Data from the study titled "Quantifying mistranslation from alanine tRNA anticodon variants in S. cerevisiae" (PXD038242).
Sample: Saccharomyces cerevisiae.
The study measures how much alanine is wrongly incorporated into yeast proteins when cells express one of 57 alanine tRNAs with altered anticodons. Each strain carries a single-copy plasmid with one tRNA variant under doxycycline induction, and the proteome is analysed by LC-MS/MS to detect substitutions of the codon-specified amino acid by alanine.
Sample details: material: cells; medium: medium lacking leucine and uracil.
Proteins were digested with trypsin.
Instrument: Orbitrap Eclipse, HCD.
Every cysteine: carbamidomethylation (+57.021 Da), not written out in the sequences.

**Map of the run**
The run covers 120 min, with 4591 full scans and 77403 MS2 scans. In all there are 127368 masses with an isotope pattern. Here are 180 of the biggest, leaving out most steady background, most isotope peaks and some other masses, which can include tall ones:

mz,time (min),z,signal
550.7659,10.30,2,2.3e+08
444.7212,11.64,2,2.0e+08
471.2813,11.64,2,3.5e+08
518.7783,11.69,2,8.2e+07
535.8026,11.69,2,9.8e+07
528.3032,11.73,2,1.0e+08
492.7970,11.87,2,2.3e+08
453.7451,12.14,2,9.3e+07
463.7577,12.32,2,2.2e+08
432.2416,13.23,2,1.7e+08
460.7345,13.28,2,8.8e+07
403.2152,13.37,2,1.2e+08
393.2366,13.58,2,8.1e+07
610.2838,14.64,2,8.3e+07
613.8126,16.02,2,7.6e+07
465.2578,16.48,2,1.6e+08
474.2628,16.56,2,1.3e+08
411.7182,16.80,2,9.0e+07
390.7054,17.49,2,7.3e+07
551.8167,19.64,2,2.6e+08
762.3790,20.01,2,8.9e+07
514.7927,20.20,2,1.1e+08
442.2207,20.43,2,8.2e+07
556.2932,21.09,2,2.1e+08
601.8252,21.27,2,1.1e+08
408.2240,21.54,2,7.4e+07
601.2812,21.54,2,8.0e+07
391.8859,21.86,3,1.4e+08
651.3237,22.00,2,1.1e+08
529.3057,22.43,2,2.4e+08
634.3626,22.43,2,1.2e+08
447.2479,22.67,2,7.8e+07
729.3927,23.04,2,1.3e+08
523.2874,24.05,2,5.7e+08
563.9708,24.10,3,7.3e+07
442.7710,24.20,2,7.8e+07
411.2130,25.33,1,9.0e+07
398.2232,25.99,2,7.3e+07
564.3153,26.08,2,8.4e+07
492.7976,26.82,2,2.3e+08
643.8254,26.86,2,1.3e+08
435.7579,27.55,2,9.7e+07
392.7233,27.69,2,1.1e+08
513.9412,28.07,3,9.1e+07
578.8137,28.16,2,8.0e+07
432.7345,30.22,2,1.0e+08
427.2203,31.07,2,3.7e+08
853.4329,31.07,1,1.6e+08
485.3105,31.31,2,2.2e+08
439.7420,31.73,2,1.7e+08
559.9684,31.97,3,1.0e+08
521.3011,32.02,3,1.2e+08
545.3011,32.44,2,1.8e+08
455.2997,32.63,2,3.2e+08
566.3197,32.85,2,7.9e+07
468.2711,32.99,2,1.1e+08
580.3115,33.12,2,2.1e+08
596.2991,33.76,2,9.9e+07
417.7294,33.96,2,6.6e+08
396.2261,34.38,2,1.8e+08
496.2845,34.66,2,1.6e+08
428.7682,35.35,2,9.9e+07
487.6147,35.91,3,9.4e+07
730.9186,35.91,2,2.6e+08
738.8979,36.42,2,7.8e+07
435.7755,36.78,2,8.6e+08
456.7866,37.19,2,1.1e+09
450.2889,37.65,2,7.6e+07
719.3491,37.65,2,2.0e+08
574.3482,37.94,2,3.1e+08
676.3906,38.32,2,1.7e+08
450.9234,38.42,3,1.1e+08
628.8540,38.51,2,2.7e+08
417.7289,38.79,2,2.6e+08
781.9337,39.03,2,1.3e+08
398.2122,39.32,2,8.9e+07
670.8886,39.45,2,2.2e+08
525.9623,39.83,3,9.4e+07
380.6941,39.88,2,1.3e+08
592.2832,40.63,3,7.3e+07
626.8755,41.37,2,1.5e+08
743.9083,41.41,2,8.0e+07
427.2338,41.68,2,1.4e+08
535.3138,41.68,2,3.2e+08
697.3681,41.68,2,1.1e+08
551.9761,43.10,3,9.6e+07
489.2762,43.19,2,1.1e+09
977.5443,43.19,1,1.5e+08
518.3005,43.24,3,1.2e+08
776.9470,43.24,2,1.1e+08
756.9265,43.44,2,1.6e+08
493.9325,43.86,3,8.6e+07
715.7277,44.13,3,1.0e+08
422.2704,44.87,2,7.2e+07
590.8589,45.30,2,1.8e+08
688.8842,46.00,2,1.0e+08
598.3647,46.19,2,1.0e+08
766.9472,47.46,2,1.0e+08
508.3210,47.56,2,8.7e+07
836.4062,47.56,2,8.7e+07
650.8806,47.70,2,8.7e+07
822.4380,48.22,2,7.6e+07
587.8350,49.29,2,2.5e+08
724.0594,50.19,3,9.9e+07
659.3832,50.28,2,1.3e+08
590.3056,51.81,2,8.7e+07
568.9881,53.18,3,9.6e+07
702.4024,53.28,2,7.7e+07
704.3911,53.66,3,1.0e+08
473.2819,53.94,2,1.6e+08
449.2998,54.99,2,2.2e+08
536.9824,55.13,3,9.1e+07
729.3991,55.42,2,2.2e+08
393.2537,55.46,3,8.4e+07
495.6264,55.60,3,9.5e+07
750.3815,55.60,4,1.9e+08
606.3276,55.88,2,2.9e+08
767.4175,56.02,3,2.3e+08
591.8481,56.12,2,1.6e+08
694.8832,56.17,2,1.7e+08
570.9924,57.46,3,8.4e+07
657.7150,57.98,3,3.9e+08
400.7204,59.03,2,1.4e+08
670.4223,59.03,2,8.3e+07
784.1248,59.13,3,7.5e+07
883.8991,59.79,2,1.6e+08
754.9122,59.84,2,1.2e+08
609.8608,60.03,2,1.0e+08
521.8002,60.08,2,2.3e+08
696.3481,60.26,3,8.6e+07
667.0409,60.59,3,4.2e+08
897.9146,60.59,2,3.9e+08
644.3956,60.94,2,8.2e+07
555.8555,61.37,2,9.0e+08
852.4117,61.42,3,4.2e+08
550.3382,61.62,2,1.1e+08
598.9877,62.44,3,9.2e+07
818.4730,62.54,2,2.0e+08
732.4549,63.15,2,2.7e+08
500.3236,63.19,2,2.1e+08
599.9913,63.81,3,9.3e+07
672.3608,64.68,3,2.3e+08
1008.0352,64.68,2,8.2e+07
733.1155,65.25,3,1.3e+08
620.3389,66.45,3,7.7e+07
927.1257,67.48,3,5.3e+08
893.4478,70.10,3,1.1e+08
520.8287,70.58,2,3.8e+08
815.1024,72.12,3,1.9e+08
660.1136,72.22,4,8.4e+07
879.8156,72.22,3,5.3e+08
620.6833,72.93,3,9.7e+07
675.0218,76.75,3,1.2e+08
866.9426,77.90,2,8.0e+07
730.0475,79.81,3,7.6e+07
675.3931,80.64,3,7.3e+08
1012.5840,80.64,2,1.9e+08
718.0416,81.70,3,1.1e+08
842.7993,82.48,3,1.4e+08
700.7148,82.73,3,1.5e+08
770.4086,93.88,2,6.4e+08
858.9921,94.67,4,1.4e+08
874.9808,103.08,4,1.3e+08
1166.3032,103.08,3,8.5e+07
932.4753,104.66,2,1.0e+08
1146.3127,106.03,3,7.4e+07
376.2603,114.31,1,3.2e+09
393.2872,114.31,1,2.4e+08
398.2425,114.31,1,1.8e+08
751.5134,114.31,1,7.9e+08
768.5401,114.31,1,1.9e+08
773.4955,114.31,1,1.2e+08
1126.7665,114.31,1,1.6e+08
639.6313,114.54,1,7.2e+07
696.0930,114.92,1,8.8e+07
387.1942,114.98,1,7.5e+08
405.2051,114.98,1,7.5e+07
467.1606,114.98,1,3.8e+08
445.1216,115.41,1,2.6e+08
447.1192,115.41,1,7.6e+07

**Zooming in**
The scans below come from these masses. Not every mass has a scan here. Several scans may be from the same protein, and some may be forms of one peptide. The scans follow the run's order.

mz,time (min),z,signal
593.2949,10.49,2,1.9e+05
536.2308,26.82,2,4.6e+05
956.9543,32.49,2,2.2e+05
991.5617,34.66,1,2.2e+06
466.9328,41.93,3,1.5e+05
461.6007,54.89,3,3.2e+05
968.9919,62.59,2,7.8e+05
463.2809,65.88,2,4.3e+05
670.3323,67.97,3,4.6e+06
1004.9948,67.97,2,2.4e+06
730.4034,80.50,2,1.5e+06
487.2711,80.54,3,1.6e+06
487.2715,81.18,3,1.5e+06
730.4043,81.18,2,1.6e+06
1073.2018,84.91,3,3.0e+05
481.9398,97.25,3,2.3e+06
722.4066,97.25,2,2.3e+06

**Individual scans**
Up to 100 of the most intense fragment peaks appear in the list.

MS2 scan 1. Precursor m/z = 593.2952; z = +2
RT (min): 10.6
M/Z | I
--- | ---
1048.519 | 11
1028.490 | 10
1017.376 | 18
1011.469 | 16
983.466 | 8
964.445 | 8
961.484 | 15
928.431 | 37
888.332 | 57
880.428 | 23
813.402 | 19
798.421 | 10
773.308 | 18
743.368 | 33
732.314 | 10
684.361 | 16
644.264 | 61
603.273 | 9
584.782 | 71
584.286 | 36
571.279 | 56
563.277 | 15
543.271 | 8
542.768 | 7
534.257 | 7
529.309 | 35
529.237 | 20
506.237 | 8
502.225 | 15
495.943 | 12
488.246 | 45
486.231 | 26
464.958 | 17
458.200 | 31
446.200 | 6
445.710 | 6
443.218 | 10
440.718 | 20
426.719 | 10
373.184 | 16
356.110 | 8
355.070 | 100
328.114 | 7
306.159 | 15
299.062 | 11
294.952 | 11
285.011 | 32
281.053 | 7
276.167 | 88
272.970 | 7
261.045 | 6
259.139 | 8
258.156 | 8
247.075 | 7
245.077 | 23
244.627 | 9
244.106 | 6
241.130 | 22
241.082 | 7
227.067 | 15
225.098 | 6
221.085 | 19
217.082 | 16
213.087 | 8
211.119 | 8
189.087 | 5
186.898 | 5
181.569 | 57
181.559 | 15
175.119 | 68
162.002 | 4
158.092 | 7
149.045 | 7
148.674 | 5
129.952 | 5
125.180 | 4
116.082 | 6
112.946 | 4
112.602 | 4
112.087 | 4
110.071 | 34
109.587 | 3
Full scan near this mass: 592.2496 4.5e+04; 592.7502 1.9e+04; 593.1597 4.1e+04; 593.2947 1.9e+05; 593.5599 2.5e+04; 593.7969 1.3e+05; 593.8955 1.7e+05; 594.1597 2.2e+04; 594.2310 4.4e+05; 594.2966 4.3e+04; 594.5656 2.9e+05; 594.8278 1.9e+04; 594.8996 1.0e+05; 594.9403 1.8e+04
Fragment ions: y(1) (175.119), y(2) (306.159), y(3) (443.218), y(4) (571.279), y(5) (684.361), y(6) (813.402), y(7) (928.431), y(8)++ (542.768), b(2) (258.156), b(3) (373.184), b(4) (502.225), b(6) (743.368), b(7) (880.428), b(7)++ (440.718), b(8) (1011.469), b(8)++ (506.237), y(1)-NH3 (158.092), y(8)-NH3++ (534.257), b(2)-NH3 (241.130), p-H2O++ (584.286), p-NH3++ (584.782), H immonium (110.071), R-NH3 immonium (112.087), y(8)++ iso1 (543.271)
Putative IDs:
1. TRDEIQHMR (confident)

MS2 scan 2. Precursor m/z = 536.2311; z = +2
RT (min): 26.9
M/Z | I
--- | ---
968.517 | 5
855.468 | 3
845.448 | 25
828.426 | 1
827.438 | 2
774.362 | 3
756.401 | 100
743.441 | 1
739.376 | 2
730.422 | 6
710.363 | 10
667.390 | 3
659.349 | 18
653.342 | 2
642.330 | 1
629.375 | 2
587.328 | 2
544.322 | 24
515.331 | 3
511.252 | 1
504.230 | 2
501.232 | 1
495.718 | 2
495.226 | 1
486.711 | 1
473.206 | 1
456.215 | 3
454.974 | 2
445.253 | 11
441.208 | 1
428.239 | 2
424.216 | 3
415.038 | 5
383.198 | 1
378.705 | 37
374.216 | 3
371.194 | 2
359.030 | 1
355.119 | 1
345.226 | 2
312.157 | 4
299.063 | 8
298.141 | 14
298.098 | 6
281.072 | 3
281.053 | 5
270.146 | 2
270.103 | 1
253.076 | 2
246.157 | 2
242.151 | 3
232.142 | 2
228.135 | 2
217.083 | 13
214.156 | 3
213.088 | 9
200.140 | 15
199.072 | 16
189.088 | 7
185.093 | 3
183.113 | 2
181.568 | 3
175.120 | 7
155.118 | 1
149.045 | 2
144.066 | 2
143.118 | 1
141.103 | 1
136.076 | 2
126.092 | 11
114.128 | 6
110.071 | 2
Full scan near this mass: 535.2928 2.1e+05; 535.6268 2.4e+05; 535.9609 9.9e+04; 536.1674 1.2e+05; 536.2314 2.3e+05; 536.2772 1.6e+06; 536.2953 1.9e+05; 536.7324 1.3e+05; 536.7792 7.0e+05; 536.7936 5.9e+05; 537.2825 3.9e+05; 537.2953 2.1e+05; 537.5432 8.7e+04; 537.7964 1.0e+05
Fragment ions: y(1) (175.120), y(6) (774.362), y(7)++ (456.215), b(2) (298.098), b(3) (355.119), y(5)-CH4SO (653.342), y(6)-CH4SO (710.363), y(7)-CH4SO++ (424.216), a(2) (270.103), p-CH4SO++ (504.230), H immonium (110.071)
Putative IDs:
1. CHGFTFM(ox)R (fairly confident)
Likely also present: DTVPDVAQAR/2 at m/z 536.28, with b(2) (217.083), y(2) (246.157), y(3) (374.216), y(4) (445.253), y(5) (544.322), y(6) (659.349), y(7) (756.401), y(8) (855.468)

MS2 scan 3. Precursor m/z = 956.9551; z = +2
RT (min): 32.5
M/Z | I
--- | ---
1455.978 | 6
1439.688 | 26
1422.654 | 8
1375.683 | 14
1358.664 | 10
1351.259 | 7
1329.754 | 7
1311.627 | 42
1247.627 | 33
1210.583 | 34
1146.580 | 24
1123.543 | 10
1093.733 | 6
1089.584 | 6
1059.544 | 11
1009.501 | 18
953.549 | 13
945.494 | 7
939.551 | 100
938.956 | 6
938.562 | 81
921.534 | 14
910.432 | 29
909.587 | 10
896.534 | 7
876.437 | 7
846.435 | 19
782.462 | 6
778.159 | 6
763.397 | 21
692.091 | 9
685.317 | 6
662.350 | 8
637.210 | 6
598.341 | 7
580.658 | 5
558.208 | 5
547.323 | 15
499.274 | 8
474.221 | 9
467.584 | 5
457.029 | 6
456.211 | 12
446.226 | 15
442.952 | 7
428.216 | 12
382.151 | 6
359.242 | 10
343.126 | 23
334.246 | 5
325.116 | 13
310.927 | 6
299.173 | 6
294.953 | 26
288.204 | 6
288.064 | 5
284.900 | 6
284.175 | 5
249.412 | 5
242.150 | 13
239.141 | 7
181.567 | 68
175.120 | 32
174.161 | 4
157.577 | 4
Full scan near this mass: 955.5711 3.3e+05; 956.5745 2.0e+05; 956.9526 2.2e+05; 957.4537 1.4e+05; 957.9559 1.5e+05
Fragment ions: y(1) (175.120), y(2) (288.204), y(3) (359.242), y(5) (547.323), y(6) (662.350), y(7) (763.397), y(8) (910.432), y(9) (1009.501), y(10) (1123.543), y(11) (1210.583), y(12) (1311.627), y(13) (1439.688), b(5) (474.221), y(8)-CH4SO (846.435), y(10)-CH4SO (1059.544), y(11)-CH4SO (1146.580), y(12)-CH4SO (1247.627), y(13)-CH4SO (1375.683), y(13)-NH3 (1422.654), b(4)-H2O (343.126), b(5)-H2O (456.211), b(7)-H2O (685.317), a(5) (446.226), internal-GLQ (299.173)
Putative IDs:
1. ESSGLQTSNVM(ox)TDSTAIR (confident)

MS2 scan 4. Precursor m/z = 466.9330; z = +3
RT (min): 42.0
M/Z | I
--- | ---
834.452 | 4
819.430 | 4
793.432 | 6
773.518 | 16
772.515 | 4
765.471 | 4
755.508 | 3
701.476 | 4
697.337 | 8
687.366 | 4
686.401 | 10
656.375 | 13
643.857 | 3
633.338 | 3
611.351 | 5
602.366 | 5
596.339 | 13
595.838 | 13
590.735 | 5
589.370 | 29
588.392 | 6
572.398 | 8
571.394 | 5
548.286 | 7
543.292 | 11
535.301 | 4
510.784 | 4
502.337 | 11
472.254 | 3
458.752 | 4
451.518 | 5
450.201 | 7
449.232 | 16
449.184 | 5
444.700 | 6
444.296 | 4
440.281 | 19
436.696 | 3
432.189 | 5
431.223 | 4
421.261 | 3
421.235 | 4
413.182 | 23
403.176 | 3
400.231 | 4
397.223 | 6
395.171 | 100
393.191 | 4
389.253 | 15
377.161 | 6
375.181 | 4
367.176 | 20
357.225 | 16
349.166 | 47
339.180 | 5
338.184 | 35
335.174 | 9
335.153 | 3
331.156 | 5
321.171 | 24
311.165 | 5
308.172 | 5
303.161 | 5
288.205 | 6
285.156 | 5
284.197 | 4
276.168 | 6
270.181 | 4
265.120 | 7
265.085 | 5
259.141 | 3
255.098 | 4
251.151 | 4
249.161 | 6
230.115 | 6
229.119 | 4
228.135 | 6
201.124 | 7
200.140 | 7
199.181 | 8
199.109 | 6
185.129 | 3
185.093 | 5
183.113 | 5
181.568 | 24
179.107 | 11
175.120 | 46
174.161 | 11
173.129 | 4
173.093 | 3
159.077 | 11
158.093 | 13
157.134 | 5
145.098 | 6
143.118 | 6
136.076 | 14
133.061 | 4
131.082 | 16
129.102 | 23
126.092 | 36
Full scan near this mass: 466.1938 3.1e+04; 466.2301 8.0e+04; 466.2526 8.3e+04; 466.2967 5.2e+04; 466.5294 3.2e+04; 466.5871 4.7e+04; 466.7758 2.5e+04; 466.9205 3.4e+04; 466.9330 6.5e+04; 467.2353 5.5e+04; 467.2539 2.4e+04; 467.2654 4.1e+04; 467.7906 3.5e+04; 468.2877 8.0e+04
Fragment ions: y(1) (175.120), y(2) (276.168), y(3) (389.253), y(4) (502.337), y(5) (589.370), b(2) (284.197), b(3) (421.261), b(5) (697.337), b(7)++ (449.232), y(1)-NH3 (158.093), y(2)-NH3 (259.141), b(5)-CH4SO (633.338), K(ac)-NH3 immonium (126.092), K(ac) immonium (143.118)
Putative IDs:
1. IK(ac)HM(ox)ELSLITR (fairly confident)
2. (ac)-IKHM(ox)ELSLITR (doubtful)
These differ only in where the modification sits.

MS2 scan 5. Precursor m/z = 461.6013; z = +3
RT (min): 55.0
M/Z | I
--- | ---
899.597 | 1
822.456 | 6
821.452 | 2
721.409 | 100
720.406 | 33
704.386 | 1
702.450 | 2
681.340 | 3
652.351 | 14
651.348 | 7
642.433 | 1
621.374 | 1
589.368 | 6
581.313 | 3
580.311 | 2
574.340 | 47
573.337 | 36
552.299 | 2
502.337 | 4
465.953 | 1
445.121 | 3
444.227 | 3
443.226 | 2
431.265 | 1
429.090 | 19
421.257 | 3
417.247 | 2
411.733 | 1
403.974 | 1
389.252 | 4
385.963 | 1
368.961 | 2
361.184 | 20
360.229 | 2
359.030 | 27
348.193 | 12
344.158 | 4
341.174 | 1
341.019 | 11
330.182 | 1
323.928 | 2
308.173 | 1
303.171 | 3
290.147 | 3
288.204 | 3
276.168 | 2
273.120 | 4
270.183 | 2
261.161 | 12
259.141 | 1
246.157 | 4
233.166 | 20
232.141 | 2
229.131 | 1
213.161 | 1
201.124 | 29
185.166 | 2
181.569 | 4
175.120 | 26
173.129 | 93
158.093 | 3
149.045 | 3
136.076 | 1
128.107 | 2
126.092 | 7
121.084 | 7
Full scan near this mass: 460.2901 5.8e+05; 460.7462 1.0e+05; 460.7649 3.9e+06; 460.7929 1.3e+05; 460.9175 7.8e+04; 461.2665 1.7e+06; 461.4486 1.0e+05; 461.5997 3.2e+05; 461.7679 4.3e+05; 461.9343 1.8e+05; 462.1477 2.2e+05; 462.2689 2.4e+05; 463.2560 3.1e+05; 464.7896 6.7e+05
Against scan 4, the neutral mass is about 16.00 Da lighter. The peaks in common include scan 4's b(3), y(1), y(2), y(3), y(4) and y(5). Moved by the same mass: that scan's b(5) to 681.340.
Fragment ions: y(1) (175.120), y(2) (276.168), y(3) (389.252), y(4) (502.337), y(5) (589.368), y(6) (702.450), b(3) (421.257), b(4) (552.299), b(5) (681.340), b(5)++ (341.174), y(1)-NH3 (158.093), y(2)-NH3 (259.141), K(ac)-NH3 immonium (126.092)
Putative IDs:
1. IK(ac)HMELSLITR (leaning)
2. (ac)-IKHMELSLITR (doubtful)
These differ only in where the modification sits.

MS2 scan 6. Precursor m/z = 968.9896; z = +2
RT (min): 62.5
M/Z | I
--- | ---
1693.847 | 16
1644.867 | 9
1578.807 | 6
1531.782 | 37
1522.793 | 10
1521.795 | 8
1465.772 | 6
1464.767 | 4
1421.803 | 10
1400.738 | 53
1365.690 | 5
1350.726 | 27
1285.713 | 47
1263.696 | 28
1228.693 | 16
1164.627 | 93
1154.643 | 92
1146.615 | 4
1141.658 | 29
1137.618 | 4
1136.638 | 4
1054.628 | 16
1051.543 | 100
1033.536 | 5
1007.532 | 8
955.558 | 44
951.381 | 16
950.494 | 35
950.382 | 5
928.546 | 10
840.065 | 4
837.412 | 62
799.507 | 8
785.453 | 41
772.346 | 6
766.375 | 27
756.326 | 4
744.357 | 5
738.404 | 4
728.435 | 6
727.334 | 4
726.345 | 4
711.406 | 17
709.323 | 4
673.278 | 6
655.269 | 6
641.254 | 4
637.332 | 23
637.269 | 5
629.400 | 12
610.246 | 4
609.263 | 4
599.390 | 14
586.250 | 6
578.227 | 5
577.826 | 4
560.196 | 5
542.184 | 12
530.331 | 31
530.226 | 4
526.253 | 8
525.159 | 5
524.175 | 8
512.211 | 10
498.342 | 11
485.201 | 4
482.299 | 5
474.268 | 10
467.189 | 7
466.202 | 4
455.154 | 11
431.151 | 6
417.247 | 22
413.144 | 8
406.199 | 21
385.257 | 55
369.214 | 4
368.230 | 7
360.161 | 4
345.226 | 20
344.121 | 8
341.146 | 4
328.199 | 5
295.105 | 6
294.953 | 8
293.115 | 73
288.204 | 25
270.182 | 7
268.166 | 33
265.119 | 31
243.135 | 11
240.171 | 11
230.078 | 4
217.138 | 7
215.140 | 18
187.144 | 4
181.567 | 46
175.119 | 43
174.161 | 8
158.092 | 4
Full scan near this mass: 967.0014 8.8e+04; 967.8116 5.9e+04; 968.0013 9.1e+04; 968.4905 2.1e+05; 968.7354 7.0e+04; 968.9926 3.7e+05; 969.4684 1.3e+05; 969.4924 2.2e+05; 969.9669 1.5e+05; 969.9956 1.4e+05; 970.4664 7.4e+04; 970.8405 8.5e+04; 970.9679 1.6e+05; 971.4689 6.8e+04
Fragment ions: y(1) (175.119), y(2) (288.204), y(3) (385.257), y(4) (498.342), y(5) (599.390), y(6) (728.435), y(7) (785.453), y(8) (955.558), y(9) (1054.628), y(10) (1141.658), y(11) (1228.693), y(12) (1285.713), y(13) (1400.738), y(14) (1531.782), y(15) (1644.867), b(2) (293.115), b(3) (406.199), y(1)-NH3 (158.092), y(3)-NH3 (368.230), y(6)-NH3 (711.406), a(2) (265.119), internal-IMD (360.161)
Putative IDs:
1. YEIMDGSSVK(ac)GETIPIR (confident)

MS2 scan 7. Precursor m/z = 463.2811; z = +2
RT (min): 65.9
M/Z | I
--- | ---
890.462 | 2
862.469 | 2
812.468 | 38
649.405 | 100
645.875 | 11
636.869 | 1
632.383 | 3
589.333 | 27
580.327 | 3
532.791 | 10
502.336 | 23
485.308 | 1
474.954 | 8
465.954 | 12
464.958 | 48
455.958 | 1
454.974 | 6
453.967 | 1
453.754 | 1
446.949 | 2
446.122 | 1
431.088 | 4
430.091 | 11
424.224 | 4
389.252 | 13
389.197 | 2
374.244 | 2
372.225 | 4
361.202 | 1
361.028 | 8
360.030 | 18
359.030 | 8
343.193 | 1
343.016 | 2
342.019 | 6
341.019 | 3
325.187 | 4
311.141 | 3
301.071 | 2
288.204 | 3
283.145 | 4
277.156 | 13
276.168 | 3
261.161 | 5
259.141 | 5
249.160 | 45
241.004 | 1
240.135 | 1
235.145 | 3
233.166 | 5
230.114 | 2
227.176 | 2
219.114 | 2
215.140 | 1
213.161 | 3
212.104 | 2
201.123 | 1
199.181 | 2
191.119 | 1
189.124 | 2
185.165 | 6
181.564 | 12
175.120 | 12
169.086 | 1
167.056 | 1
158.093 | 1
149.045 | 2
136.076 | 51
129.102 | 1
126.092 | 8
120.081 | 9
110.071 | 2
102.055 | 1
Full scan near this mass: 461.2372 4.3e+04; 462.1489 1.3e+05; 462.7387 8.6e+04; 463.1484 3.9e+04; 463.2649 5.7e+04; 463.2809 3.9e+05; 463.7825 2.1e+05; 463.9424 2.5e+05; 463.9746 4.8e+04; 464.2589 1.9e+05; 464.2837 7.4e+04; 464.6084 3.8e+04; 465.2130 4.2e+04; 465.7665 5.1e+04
Fragment ions: y(1) (175.120), y(2) (276.168), y(3) (389.252), y(4) (502.336), y(5) (649.405), y(6) (812.468), b(2) (277.156), b(3) (424.224), y(1)-NH3 (158.093), y(3)-NH3 (372.225), y(4)-NH3 (485.308), b(5)-H2O (632.383), a(2) (249.160), internal-LL-CO (199.181), internal-LT (215.140), internal-LL (227.176), internal-FL-CO (233.166), internal-FL (261.161), internal-YF-CO (283.145), internal-YF (311.141), internal-FLL (374.244), F immonium (120.081), Y immonium (136.076)
Putative IDs:
1. IYFLLTR (confident)

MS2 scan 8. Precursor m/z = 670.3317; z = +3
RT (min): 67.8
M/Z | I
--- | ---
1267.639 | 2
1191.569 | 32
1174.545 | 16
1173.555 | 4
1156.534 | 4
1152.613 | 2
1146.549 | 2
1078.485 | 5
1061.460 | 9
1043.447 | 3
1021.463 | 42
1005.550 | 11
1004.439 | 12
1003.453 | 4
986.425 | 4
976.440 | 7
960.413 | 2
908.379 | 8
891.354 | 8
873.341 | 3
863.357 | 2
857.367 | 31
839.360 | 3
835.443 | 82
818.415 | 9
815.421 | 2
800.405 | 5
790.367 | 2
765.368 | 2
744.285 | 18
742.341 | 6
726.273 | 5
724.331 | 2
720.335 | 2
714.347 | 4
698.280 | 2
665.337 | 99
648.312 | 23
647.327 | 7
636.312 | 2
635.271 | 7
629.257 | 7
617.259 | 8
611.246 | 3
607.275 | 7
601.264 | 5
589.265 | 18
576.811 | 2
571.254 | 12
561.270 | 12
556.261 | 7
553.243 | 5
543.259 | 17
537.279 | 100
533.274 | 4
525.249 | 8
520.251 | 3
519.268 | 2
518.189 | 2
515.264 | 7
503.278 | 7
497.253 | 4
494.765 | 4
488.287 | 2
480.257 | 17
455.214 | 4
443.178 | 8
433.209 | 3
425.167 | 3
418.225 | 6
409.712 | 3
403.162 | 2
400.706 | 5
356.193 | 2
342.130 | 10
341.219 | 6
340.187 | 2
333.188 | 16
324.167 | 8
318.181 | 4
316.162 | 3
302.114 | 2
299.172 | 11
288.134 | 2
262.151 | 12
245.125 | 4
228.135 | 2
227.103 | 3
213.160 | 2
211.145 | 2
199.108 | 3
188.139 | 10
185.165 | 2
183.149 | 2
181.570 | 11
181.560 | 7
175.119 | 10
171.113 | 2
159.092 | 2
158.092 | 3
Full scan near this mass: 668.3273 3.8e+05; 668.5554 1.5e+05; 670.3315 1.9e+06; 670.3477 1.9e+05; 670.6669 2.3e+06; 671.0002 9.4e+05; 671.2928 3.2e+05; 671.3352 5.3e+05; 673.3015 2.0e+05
Fragment ions: y(1) (175.119), y(2) (262.151), y(3) (333.188), y(4) (480.257), y(5) (537.279), y(6) (665.337), y(7) (835.443), y(7)++ (418.225), y(8) (1005.550), y(8)++ (503.278), y(9) (1152.613), y(9)++ (576.811), y(10) (1267.639), b(2) (211.145), b(3) (340.187), b(4) (455.214), b(5) (556.261), b(6) (742.341), b(7) (857.367), b(8) (1004.439), b(9) (1174.545), b(12)++ (765.368), y(1)-NH3 (158.092), y(2)-NH3 (245.125), y(3)-NH3 (316.162), y(5)-H2O (519.268), y(5)-NH3 (520.251), y(6)-H2O (647.327), y(6)-NH3 (648.312), y(6)-H2O++ (324.167), y(7)-NH3 (818.415), y(7)-NH3++ (409.712), y(8)-NH3++ (494.765), b(6)-H2O (724.331), b(7)-H2O (839.360), b(8)-H2O (986.425), b(9)-H2O (1156.534), a(2) (183.149), a(6) (714.347), a(8) (976.440), a(9) (1146.549), internal-PE-CO (199.108), internal-PE (227.103), internal-TW (288.134), internal-K(ac)Q (299.172), internal-WD (302.114), internal-FK(ac) (318.181), internal-K(ac)K(ac) (341.219), internal-PED (342.130), internal-K(ac)QG (356.193), internal-DTW (403.162), internal-DFK(ac) (433.209), internal-PEDT (443.178), internal-FK(ac)K(ac) (488.287), internal-DTWD (518.189), internal-PEDTW (629.257), internal-PEDTWD (744.285), W immonium (159.092)
Putative IDs:
1. IPEDTWDFK(ac)K(ac)QGFASR (fairly confident)

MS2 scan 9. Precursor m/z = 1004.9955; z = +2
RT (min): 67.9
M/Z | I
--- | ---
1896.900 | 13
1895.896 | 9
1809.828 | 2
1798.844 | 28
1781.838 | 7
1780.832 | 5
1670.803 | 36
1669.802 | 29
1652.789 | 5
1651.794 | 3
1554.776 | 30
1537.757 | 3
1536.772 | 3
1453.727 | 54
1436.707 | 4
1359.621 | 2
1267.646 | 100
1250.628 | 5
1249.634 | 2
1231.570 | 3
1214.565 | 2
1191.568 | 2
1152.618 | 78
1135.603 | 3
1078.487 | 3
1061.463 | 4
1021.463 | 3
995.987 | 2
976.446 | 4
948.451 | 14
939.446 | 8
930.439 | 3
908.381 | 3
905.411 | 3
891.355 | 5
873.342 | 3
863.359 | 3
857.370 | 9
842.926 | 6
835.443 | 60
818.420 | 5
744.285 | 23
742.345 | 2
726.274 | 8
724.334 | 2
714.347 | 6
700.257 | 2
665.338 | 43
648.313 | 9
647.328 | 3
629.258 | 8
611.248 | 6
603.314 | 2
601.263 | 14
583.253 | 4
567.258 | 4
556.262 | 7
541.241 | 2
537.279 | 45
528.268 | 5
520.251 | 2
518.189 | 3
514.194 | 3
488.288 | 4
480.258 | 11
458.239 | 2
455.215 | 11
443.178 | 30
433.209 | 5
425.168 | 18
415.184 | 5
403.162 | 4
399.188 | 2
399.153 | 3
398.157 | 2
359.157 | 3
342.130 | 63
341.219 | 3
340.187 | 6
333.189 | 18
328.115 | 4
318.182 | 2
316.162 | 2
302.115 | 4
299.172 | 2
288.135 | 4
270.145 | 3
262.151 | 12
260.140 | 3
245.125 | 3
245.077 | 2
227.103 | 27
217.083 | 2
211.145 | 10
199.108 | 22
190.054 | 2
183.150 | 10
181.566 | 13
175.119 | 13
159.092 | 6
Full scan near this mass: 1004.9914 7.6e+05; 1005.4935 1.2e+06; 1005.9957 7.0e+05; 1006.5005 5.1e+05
The same neutral mass as scan 8, at another charge and at about the same time. The peaks in common include scan 8's y(2), y(3), y(4), y(5), y(6), y(7), y(9) and y(10).
Fragment ions: y(1) (175.119), y(2) (262.151), y(3) (333.189), y(4) (480.258), y(5) (537.279), y(6) (665.338), y(7) (835.443), y(9) (1152.618), y(10) (1267.646), y(11) (1453.727), y(12) (1554.776), y(13) (1669.802), y(14) (1798.844), y(15) (1895.896), y(15)++ (948.451), b(2) (211.145), b(3) (340.187), b(4) (455.215), b(5) (556.262), b(6) (742.345), b(7) (857.370), y(2)-NH3 (245.125), y(3)-NH3 (316.162), y(5)-NH3 (520.251), y(6)-H2O (647.328), y(6)-NH3 (648.313), y(7)-NH3 (818.420), y(9)-NH3 (1135.603), y(10)-H2O (1249.634), y(10)-NH3 (1250.628), y(11)-NH3 (1436.707), y(12)-H2O (1536.772), y(12)-NH3 (1537.757), y(13)-H2O (1651.794), y(14)-H2O (1780.832), y(15)-H2O++ (939.446), b(6)-H2O (724.334), a(2) (183.150), a(5) (528.268), a(6) (714.347), p-H2O++ (995.987), internal-PE-CO (199.108), internal-DT (217.083), internal-PE (227.103), internal-ED (245.077), internal-TW-CO (260.140), internal-TW (288.135), internal-K(ac)Q (299.172), internal-WD (302.115), internal-FK(ac) (318.182), internal-K(ac)K(ac) (341.219), internal-PED (342.130), internal-DTW (403.162), internal-DFK(ac) (433.209), internal-PEDT (443.178), internal-FK(ac)K(ac) (488.288), internal-DTWD (518.189), internal-DFK(ac)K(ac) (603.314), internal-PEDTW (629.258), internal-PEDTWD (744.285), W immonium (159.092), y(13)-H2O iso1 (1652.789), y(13) iso1 (1670.803), y(14)-H2O iso1 (1781.838), y(15) iso1 (1896.900)
Putative IDs:
1. IPEDTWDFK(ac)K(ac)QGFASR (fairly confident)

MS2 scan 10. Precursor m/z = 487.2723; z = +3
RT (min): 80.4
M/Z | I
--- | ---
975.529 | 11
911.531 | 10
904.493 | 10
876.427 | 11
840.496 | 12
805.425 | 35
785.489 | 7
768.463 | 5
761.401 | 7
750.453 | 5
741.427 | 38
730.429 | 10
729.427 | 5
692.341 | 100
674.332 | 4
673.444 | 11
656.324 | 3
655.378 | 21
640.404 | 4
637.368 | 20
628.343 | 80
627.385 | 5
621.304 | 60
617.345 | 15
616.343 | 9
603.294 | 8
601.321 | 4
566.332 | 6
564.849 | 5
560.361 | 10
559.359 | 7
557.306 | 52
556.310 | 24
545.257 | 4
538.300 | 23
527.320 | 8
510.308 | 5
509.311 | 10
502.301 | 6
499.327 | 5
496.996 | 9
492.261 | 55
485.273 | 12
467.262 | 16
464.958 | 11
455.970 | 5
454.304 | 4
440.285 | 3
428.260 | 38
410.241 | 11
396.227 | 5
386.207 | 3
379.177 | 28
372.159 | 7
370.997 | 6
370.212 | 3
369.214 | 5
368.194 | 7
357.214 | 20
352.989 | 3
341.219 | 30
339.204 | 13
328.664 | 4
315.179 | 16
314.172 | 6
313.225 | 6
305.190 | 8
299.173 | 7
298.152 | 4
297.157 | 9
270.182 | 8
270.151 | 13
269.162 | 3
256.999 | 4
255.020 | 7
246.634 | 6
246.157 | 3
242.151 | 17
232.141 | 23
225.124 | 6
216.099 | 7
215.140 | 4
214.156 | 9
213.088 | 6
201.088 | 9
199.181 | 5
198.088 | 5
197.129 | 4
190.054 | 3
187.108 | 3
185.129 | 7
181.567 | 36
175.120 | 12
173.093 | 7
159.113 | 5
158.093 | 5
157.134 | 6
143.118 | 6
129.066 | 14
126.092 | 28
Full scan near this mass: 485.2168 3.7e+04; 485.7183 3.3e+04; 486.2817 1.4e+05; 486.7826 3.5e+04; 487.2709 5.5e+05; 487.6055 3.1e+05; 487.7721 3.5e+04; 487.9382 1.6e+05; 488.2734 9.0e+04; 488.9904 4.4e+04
Fragment ions: y(1) (175.120), y(2) (232.141), y(3) (379.177), y(4) (492.261), y(4)++ (246.634), y(5) (621.304), y(6) (692.341), y(7) (805.425), y(8) (904.493), y(9) (975.529), b(2) (129.066), b(3) (216.099), b(5) (485.273), b(6) (556.310), b(7) (655.378), b(8) (768.463), y(1)-NH3 (158.093), y(3)-CH4SO (315.179), y(4)-CH4SO (428.260), y(5)-CH4SO (557.306), y(5)-H2O (603.294), y(6)-CH4SO (628.343), y(6)-H2O (674.332), y(7)-CH4SO (741.427), y(8)-CH4SO (840.496), y(9)-CH4SO (911.531), b(3)-H2O (198.088), b(4)-H2O (297.157), b(5)-H2O (467.262), b(6)-H2O (538.300), b(7)-H2O (637.368), b(8)-H2O (750.453), a(7) (627.385), internal-LA-CO (157.134), internal-SV-CO (159.113), internal-AE-CO (173.093), internal-LA (185.129), internal-SV (187.108), internal-AE (201.088), internal-K(ac)A-CO (214.156), internal-K(ac)A (242.151), internal-VK(ac) (270.182), internal-LAE (314.172), internal-SVK(ac)-H2O (339.204), internal-VK(ac)A (341.219), internal-SVK(ac) (357.214), internal-VK(ac)AV (440.285), internal-K(ac)AVL (454.304), K(ac)-NH3 immonium (126.092), K(ac) immonium (143.118)
Putative IDs:
1. GASVK(ac)AVLAELM(ox)GR (confident)

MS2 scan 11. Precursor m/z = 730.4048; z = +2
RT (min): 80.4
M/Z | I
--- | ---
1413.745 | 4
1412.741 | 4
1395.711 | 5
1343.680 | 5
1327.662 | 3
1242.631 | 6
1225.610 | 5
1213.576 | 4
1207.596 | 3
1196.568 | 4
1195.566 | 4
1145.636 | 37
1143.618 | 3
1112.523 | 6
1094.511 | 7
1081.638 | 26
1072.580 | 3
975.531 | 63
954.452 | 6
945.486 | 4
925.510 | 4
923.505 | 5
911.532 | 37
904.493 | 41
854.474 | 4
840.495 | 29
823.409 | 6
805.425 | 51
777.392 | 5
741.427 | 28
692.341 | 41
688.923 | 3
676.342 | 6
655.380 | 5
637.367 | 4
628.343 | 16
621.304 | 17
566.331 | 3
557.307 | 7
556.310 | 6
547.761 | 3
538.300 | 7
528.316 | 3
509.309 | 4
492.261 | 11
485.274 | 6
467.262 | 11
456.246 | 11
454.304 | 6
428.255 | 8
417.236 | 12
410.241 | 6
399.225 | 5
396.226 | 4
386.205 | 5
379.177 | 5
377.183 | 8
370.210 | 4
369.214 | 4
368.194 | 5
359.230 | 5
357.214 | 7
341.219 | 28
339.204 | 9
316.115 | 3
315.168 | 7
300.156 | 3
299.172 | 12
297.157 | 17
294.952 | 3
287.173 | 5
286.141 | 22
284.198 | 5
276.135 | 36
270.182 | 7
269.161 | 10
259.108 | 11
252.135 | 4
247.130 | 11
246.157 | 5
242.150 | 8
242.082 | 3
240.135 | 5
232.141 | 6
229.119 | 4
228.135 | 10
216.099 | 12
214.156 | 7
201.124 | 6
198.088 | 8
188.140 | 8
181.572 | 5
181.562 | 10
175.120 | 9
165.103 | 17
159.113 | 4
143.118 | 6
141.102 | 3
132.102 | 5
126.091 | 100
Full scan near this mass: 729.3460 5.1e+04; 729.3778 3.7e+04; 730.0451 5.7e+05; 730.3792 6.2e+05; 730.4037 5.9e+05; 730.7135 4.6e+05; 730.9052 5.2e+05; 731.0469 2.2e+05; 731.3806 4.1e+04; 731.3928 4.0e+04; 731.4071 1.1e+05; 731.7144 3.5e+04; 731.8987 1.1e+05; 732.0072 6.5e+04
Same neutral mass as scan 10, in a different charge state and at about the same time. Shared peaks include that scan's y(2), y(3), y(4), y(5), y(6), y(7), y(8) and y(9).
Fragment ions: y(1) (175.120), y(2) (232.141), y(3) (379.177), y(4) (492.261), y(5) (621.304), y(6) (692.341), y(7) (805.425), y(8) (904.493), y(9) (975.531), y(10) (1145.636), b(3) (216.099), b(4) (315.168), b(5) (485.274), b(6) (556.310), b(7) (655.380), b(11) (1081.638), y(5)-CH4SO (557.307), y(6)-CH4SO (628.343), y(7)-CH4SO (741.427), y(8)-CH4SO (840.495), y(9)-CH4SO (911.532), b(3)-H2O (198.088), b(4)-H2O (297.157), b(5)-H2O (467.262), b(6)-H2O (538.300), b(7)-H2O (637.367), a(4) (287.173), a(6) (528.316), internal-AVL (284.198), internal-SVK(ac)-H2O (339.204), internal-VK(ac)A (341.219), internal-SVK(ac) (357.214), internal-ASVK(ac) (428.255), internal-K(ac)AVL (454.304), K(ac)-NH3 immonium (126.091), K(ac) immonium (143.118)
Putative IDs:
1. GASVK(ac)AVLAELM(ox)GR (confident)

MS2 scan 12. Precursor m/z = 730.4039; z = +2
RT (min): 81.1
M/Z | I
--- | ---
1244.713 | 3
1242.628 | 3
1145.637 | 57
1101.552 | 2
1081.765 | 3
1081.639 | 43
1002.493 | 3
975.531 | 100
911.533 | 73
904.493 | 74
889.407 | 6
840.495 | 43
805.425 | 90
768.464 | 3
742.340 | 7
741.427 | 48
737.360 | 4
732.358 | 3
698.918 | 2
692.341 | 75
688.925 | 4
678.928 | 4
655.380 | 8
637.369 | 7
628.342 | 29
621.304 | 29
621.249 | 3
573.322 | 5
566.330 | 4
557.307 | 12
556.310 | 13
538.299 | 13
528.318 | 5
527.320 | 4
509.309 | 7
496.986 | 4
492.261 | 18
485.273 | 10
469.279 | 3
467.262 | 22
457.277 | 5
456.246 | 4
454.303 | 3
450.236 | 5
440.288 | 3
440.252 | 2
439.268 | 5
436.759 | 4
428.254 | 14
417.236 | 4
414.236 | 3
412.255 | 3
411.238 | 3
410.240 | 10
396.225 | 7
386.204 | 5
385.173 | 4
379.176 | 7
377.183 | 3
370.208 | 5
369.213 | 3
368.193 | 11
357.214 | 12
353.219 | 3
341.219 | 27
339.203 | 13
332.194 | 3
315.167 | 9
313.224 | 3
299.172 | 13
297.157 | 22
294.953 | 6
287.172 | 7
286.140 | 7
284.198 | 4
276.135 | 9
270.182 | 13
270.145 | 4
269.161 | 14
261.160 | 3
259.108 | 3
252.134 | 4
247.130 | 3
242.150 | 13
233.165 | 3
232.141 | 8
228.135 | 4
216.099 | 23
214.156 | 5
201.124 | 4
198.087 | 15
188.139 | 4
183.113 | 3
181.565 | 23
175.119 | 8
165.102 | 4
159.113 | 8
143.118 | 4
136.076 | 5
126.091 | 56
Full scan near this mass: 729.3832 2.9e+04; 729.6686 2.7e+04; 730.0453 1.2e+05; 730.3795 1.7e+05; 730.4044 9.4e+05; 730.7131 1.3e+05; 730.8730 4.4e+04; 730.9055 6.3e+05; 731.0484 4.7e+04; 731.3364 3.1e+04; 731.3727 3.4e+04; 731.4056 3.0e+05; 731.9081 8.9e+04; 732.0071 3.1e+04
Same precursor as scan 11. The peaks in common include that scan's y(3), y(4), y(5), y(6), y(7), y(8), y(9) and y(10).
Fragment ions: y(1) (175.119), y(2) (232.141), y(3) (379.176), y(4) (492.261), y(5) (621.304), y(6) (692.341), y(7) (805.425), y(8) (904.493), y(9) (975.531), y(10) (1145.637), y(10)++ (573.322), y(11) (1244.713), b(3) (216.099), b(4) (315.167), b(5) (485.273), b(6) (556.310), b(7) (655.380), b(8) (768.464), y(5)-CH4SO (557.307), y(6)-CH4SO (628.342), y(7)-CH4SO (741.427), y(8)-CH4SO (840.495), y(9)-CH4SO (911.533), y(10)-CH4SO (1081.639), b(3)-H2O (198.087), b(4)-H2O (297.157), b(5)-H2O (467.262), b(6)-H2O (538.299), b(7)-H2O (637.369), a(4) (287.172), a(5) (457.277), a(6) (528.318), internal-K(ac)A-CO (214.156), internal-K(ac)A (242.150), internal-VK(ac) (270.182), internal-AVL (284.198), internal-SVK(ac)-H2O (339.203), internal-VK(ac)A (341.219), internal-SVK(ac) (357.214), internal-ASVK(ac) (428.254), internal-VK(ac)AV (440.288), internal-K(ac)AVL (454.303), K(ac)-NH3 immonium (126.091), K(ac) immonium (143.118)
Putative IDs:
1. GASVK(ac)AVLAELM(ox)GR (confident)
Likely also present: FIVVLFPPEDER/2 at m/z 730.90, with b(2) (261.160), y(6) (742.340), y(7) (889.407), y(8) (1002.493), y(9) (1101.552)

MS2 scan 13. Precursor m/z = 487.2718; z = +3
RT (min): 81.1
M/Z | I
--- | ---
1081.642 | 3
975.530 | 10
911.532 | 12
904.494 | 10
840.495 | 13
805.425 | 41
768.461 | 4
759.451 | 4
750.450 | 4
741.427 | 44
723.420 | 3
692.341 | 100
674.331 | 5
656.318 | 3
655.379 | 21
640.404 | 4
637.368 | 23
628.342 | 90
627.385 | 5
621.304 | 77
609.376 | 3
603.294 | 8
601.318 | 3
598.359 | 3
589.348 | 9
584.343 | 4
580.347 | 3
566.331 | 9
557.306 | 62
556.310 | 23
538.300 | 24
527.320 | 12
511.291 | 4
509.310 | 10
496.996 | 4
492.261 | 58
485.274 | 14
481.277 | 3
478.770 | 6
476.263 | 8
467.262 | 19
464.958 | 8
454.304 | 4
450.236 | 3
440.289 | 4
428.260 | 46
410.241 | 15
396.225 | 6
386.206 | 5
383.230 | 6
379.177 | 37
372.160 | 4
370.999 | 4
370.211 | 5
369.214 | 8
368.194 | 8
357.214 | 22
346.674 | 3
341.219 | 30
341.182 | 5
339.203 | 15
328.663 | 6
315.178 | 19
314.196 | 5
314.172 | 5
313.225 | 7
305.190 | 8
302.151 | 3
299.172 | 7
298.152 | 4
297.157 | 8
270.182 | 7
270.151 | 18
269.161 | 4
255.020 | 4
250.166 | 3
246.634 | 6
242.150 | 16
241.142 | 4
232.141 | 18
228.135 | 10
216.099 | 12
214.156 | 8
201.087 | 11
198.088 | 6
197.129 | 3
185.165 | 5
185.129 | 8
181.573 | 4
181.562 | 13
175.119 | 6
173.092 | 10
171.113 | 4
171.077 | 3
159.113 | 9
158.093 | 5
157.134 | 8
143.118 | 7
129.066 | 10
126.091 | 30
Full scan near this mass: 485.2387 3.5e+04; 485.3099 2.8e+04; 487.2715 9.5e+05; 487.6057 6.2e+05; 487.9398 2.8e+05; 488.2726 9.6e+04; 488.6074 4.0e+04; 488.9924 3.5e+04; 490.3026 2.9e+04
The same neutral mass as scan 12, in a different charge state and at about the same time. Shared peaks include that scan's y(2), y(3), y(4), y(5), y(6), y(7), y(8) and y(9).
Fragment ions: y(1) (175.119), y(2) (232.141), y(3) (379.177), y(4) (492.261), y(4)++ (246.634), y(5) (621.304), y(6) (692.341), y(6)++ (346.674), y(7) (805.425), y(8) (904.494), y(9) (975.530), b(2) (129.066), b(3) (216.099), b(5) (485.274), b(6) (556.310), b(7) (655.379), b(8) (768.461), y(1)-NH3 (158.093), y(3)-CH4SO (315.178), y(4)-CH4SO (428.260), y(5)-CH4SO (557.306), y(5)-H2O (603.294), y(5)-H2O++ (302.151), y(6)-CH4SO (628.342), y(6)-H2O (674.331), y(7)-CH4SO (741.427), y(8)-CH4SO (840.495), y(9)-CH4SO (911.532), y(10)-CH4SO (1081.642), b(3)-H2O (198.088), b(4)-H2O (297.157), b(5)-H2O (467.262), b(6)-H2O (538.300), b(7)-H2O (637.368), b(8)-H2O (750.450), b(10)-NH3++ (476.263), a(7) (627.385), internal-LA-CO (157.134), internal-AV (171.113), internal-AE-CO (173.092), internal-LA (185.129), internal-AE (201.087), internal-K(ac)A-CO (214.156), internal-K(ac)A (242.150), internal-VK(ac) (270.182), internal-LAE (314.172), internal-SVK(ac)-H2O (339.203), internal-VK(ac)A (341.219), internal-SVK(ac) (357.214), internal-VK(ac)AV (440.289), internal-K(ac)AVL (454.304), K(ac)-NH3 immonium (126.091), K(ac) immonium (143.118)
Putative IDs:
1. GASVK(ac)AVLAELM(ox)GR (confident)

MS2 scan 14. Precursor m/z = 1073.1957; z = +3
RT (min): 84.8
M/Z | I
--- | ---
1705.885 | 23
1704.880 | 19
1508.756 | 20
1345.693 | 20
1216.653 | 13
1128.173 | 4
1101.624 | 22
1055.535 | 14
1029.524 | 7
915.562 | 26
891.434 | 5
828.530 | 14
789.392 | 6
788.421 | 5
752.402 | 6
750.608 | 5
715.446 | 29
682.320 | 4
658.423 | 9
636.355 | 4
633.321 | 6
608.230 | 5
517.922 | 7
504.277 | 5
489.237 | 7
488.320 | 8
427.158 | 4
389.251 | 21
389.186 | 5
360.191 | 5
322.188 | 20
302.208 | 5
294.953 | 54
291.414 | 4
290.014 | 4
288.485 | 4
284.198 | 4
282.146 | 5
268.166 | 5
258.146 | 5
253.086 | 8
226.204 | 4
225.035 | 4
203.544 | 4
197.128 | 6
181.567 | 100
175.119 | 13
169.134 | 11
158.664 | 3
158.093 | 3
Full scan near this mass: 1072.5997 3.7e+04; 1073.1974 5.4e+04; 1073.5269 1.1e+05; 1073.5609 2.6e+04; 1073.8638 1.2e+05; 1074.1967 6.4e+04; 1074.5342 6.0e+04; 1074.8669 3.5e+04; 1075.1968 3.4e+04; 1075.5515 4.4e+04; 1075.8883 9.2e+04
Fragment ions: y(1) (175.119), y(3) (389.251), y(4) (488.320), y(6) (658.423), y(7) (715.446), y(8) (828.530), y(9) (915.562), y(11) (1101.624), y(12) (1216.653), y(13) (1345.693), y(14) (1508.756), y(16) (1704.880), y(1)-NH3 (158.093), b(6)-H2O (608.230), internal-SLG (258.146), internal-PVY (360.191), internal-K(ac)SM (389.186), internal-PVYE (489.237), y(16) iso1 (1705.885)
Putative IDs:
1. SSNSSYK(ac)SMK(ac)ESLPVYEDGESLGGIVTLR (tentative)

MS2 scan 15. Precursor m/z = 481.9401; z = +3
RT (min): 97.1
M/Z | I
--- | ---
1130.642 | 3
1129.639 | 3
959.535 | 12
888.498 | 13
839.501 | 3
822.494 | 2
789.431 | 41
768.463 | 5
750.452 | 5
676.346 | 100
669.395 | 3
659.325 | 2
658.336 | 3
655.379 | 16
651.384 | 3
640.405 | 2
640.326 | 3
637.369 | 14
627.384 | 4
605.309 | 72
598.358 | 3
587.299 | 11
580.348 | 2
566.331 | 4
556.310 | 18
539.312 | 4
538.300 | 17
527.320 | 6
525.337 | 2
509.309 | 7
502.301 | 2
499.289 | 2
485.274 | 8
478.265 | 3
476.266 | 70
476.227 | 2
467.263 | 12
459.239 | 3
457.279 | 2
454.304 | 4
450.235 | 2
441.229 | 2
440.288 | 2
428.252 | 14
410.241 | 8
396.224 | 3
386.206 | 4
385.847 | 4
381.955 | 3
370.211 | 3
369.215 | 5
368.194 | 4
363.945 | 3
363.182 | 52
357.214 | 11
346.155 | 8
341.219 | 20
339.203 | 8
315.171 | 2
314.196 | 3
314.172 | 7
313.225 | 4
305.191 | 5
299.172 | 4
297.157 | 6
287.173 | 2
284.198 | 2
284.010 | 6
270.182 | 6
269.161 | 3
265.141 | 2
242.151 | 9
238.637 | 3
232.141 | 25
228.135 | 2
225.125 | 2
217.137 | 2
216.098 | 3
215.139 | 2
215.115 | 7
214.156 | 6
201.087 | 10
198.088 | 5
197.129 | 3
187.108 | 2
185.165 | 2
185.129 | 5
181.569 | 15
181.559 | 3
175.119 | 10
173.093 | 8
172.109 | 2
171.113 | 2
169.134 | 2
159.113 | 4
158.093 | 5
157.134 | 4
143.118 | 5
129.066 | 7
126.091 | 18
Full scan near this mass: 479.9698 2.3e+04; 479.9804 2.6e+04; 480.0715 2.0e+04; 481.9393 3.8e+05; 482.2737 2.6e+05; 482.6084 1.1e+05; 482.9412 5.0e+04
Compared with scan 12, this peptide measures about 15.99 Da lighter. Shared peaks include that scan's b(3), b(4), b(5), b(6), b(7), b(8), y(1) and y(2). Shifted by that mass: that scan's y(3) to 363.182, y(4) to 476.266, y(5) to 605.309, y(6) to 676.346, y(7) to 789.431.
Fragment ions: y(1) (175.119), y(2) (232.141), y(3) (363.182), y(4) (476.266), y(4)++ (238.637), y(5) (605.309), y(6) (676.346), y(7) (789.431), y(8) (888.498), y(9) (959.535), y(10) (1129.639), y(11)+++ (410.241), b(2) (129.066), b(3) (216.098), b(4) (315.171), b(5) (485.274), b(6) (556.310), b(7) (655.379), b(8) (768.463), b(9) (839.501), y(1)-NH3 (158.093), y(2)-NH3 (215.115), y(3)-NH3 (346.155), y(4)-NH3 (459.239), y(5)-H2O (587.299), y(6)-H2O (658.336), y(6)-NH3 (659.325), b(3)-H2O (198.088), b(4)-H2O (297.157), b(5)-H2O (467.263), b(6)-H2O (538.300), b(7)-H2O (637.369), b(8)-H2O (750.452), a(4) (287.173), a(5) (457.279), a(7) (627.384), internal-LA-CO (157.134), internal-SV-CO (159.113), internal-AV (171.113), internal-AE-CO (173.093), internal-LA (185.129), internal-SV (187.108), internal-AE (201.087), internal-K(ac)A-CO (214.156), internal-K(ac)A (242.151), internal-VK(ac) (270.182), internal-AVL (284.198), internal-LAE (314.172), internal-SVK(ac)-H2O (339.203), internal-VK(ac)A (341.219), internal-SVK(ac) (357.214), internal-ASVK(ac) (428.252), internal-VK(ac)AV (440.288), internal-K(ac)AVL (454.304), K(ac)-NH3 immonium (126.091), K(ac) immonium (143.118), y(10) iso1 (1130.642)
Putative IDs:
1. GASVK(ac)AVLAELMGR (confident)

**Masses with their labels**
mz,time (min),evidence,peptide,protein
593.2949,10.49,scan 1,TRDEIQHMR,PDA1
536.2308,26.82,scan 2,CHGFTFM(ox)R,PDA1
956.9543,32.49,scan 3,ESSGLQTSNVM(ox)TDSTAIR,PEP8
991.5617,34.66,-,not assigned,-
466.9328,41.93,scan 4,IK(ac)HM(ox)ELSLITR (site uncertain),PEP8
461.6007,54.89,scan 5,IK(ac)HMELSLITR (site uncertain),PEP8
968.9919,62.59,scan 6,YEIMDGSSVK(ac)GETIPIR,PEP8
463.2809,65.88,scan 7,IYFLLTR,PEP8
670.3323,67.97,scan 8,IPEDTWDFK(ac)K(ac)QGFASR,PDA1
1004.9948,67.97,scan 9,IPEDTWDFK(ac)K(ac)QGFASR,PDA1
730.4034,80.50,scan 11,GASVK(ac)AVLAELM(ox)GR,PDA1
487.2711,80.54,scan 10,GASVK(ac)AVLAELM(ox)GR,PDA1
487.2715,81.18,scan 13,GASVK(ac)AVLAELM(ox)GR,PDA1
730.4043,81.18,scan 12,GASVK(ac)AVLAELM(ox)GR,PDA1
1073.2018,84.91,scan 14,SSNSSYK(ac)SMK(ac)ESLPVYEDGESLGGIVTLR (only a guess),"PEP8, if the peptide is right"
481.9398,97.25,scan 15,GASVK(ac)AVLAELMGR,PDA1
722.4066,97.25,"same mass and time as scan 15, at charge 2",GASVK(ac)AVLAELMGR,PDA1

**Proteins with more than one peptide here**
- Scans 1, 2, 8, 9, 10, 11, 12, 13 and 15: 4 peptides of Pyruvate dehydrogenase E1 component subunit alpha, mitochondrial (PDA1, P16387). These scans cover residues 140-161, 323-331 and 404-419 of its 420 residues.
- Scans 3, 4, 5, 6 and 7: 4 peptides of Carboxypeptidase Y-deficient protein 8 (PEP8, P40335). These scans cover residues 278-284 and 287-332 of its 379 residues. Scan 14 may belong here too.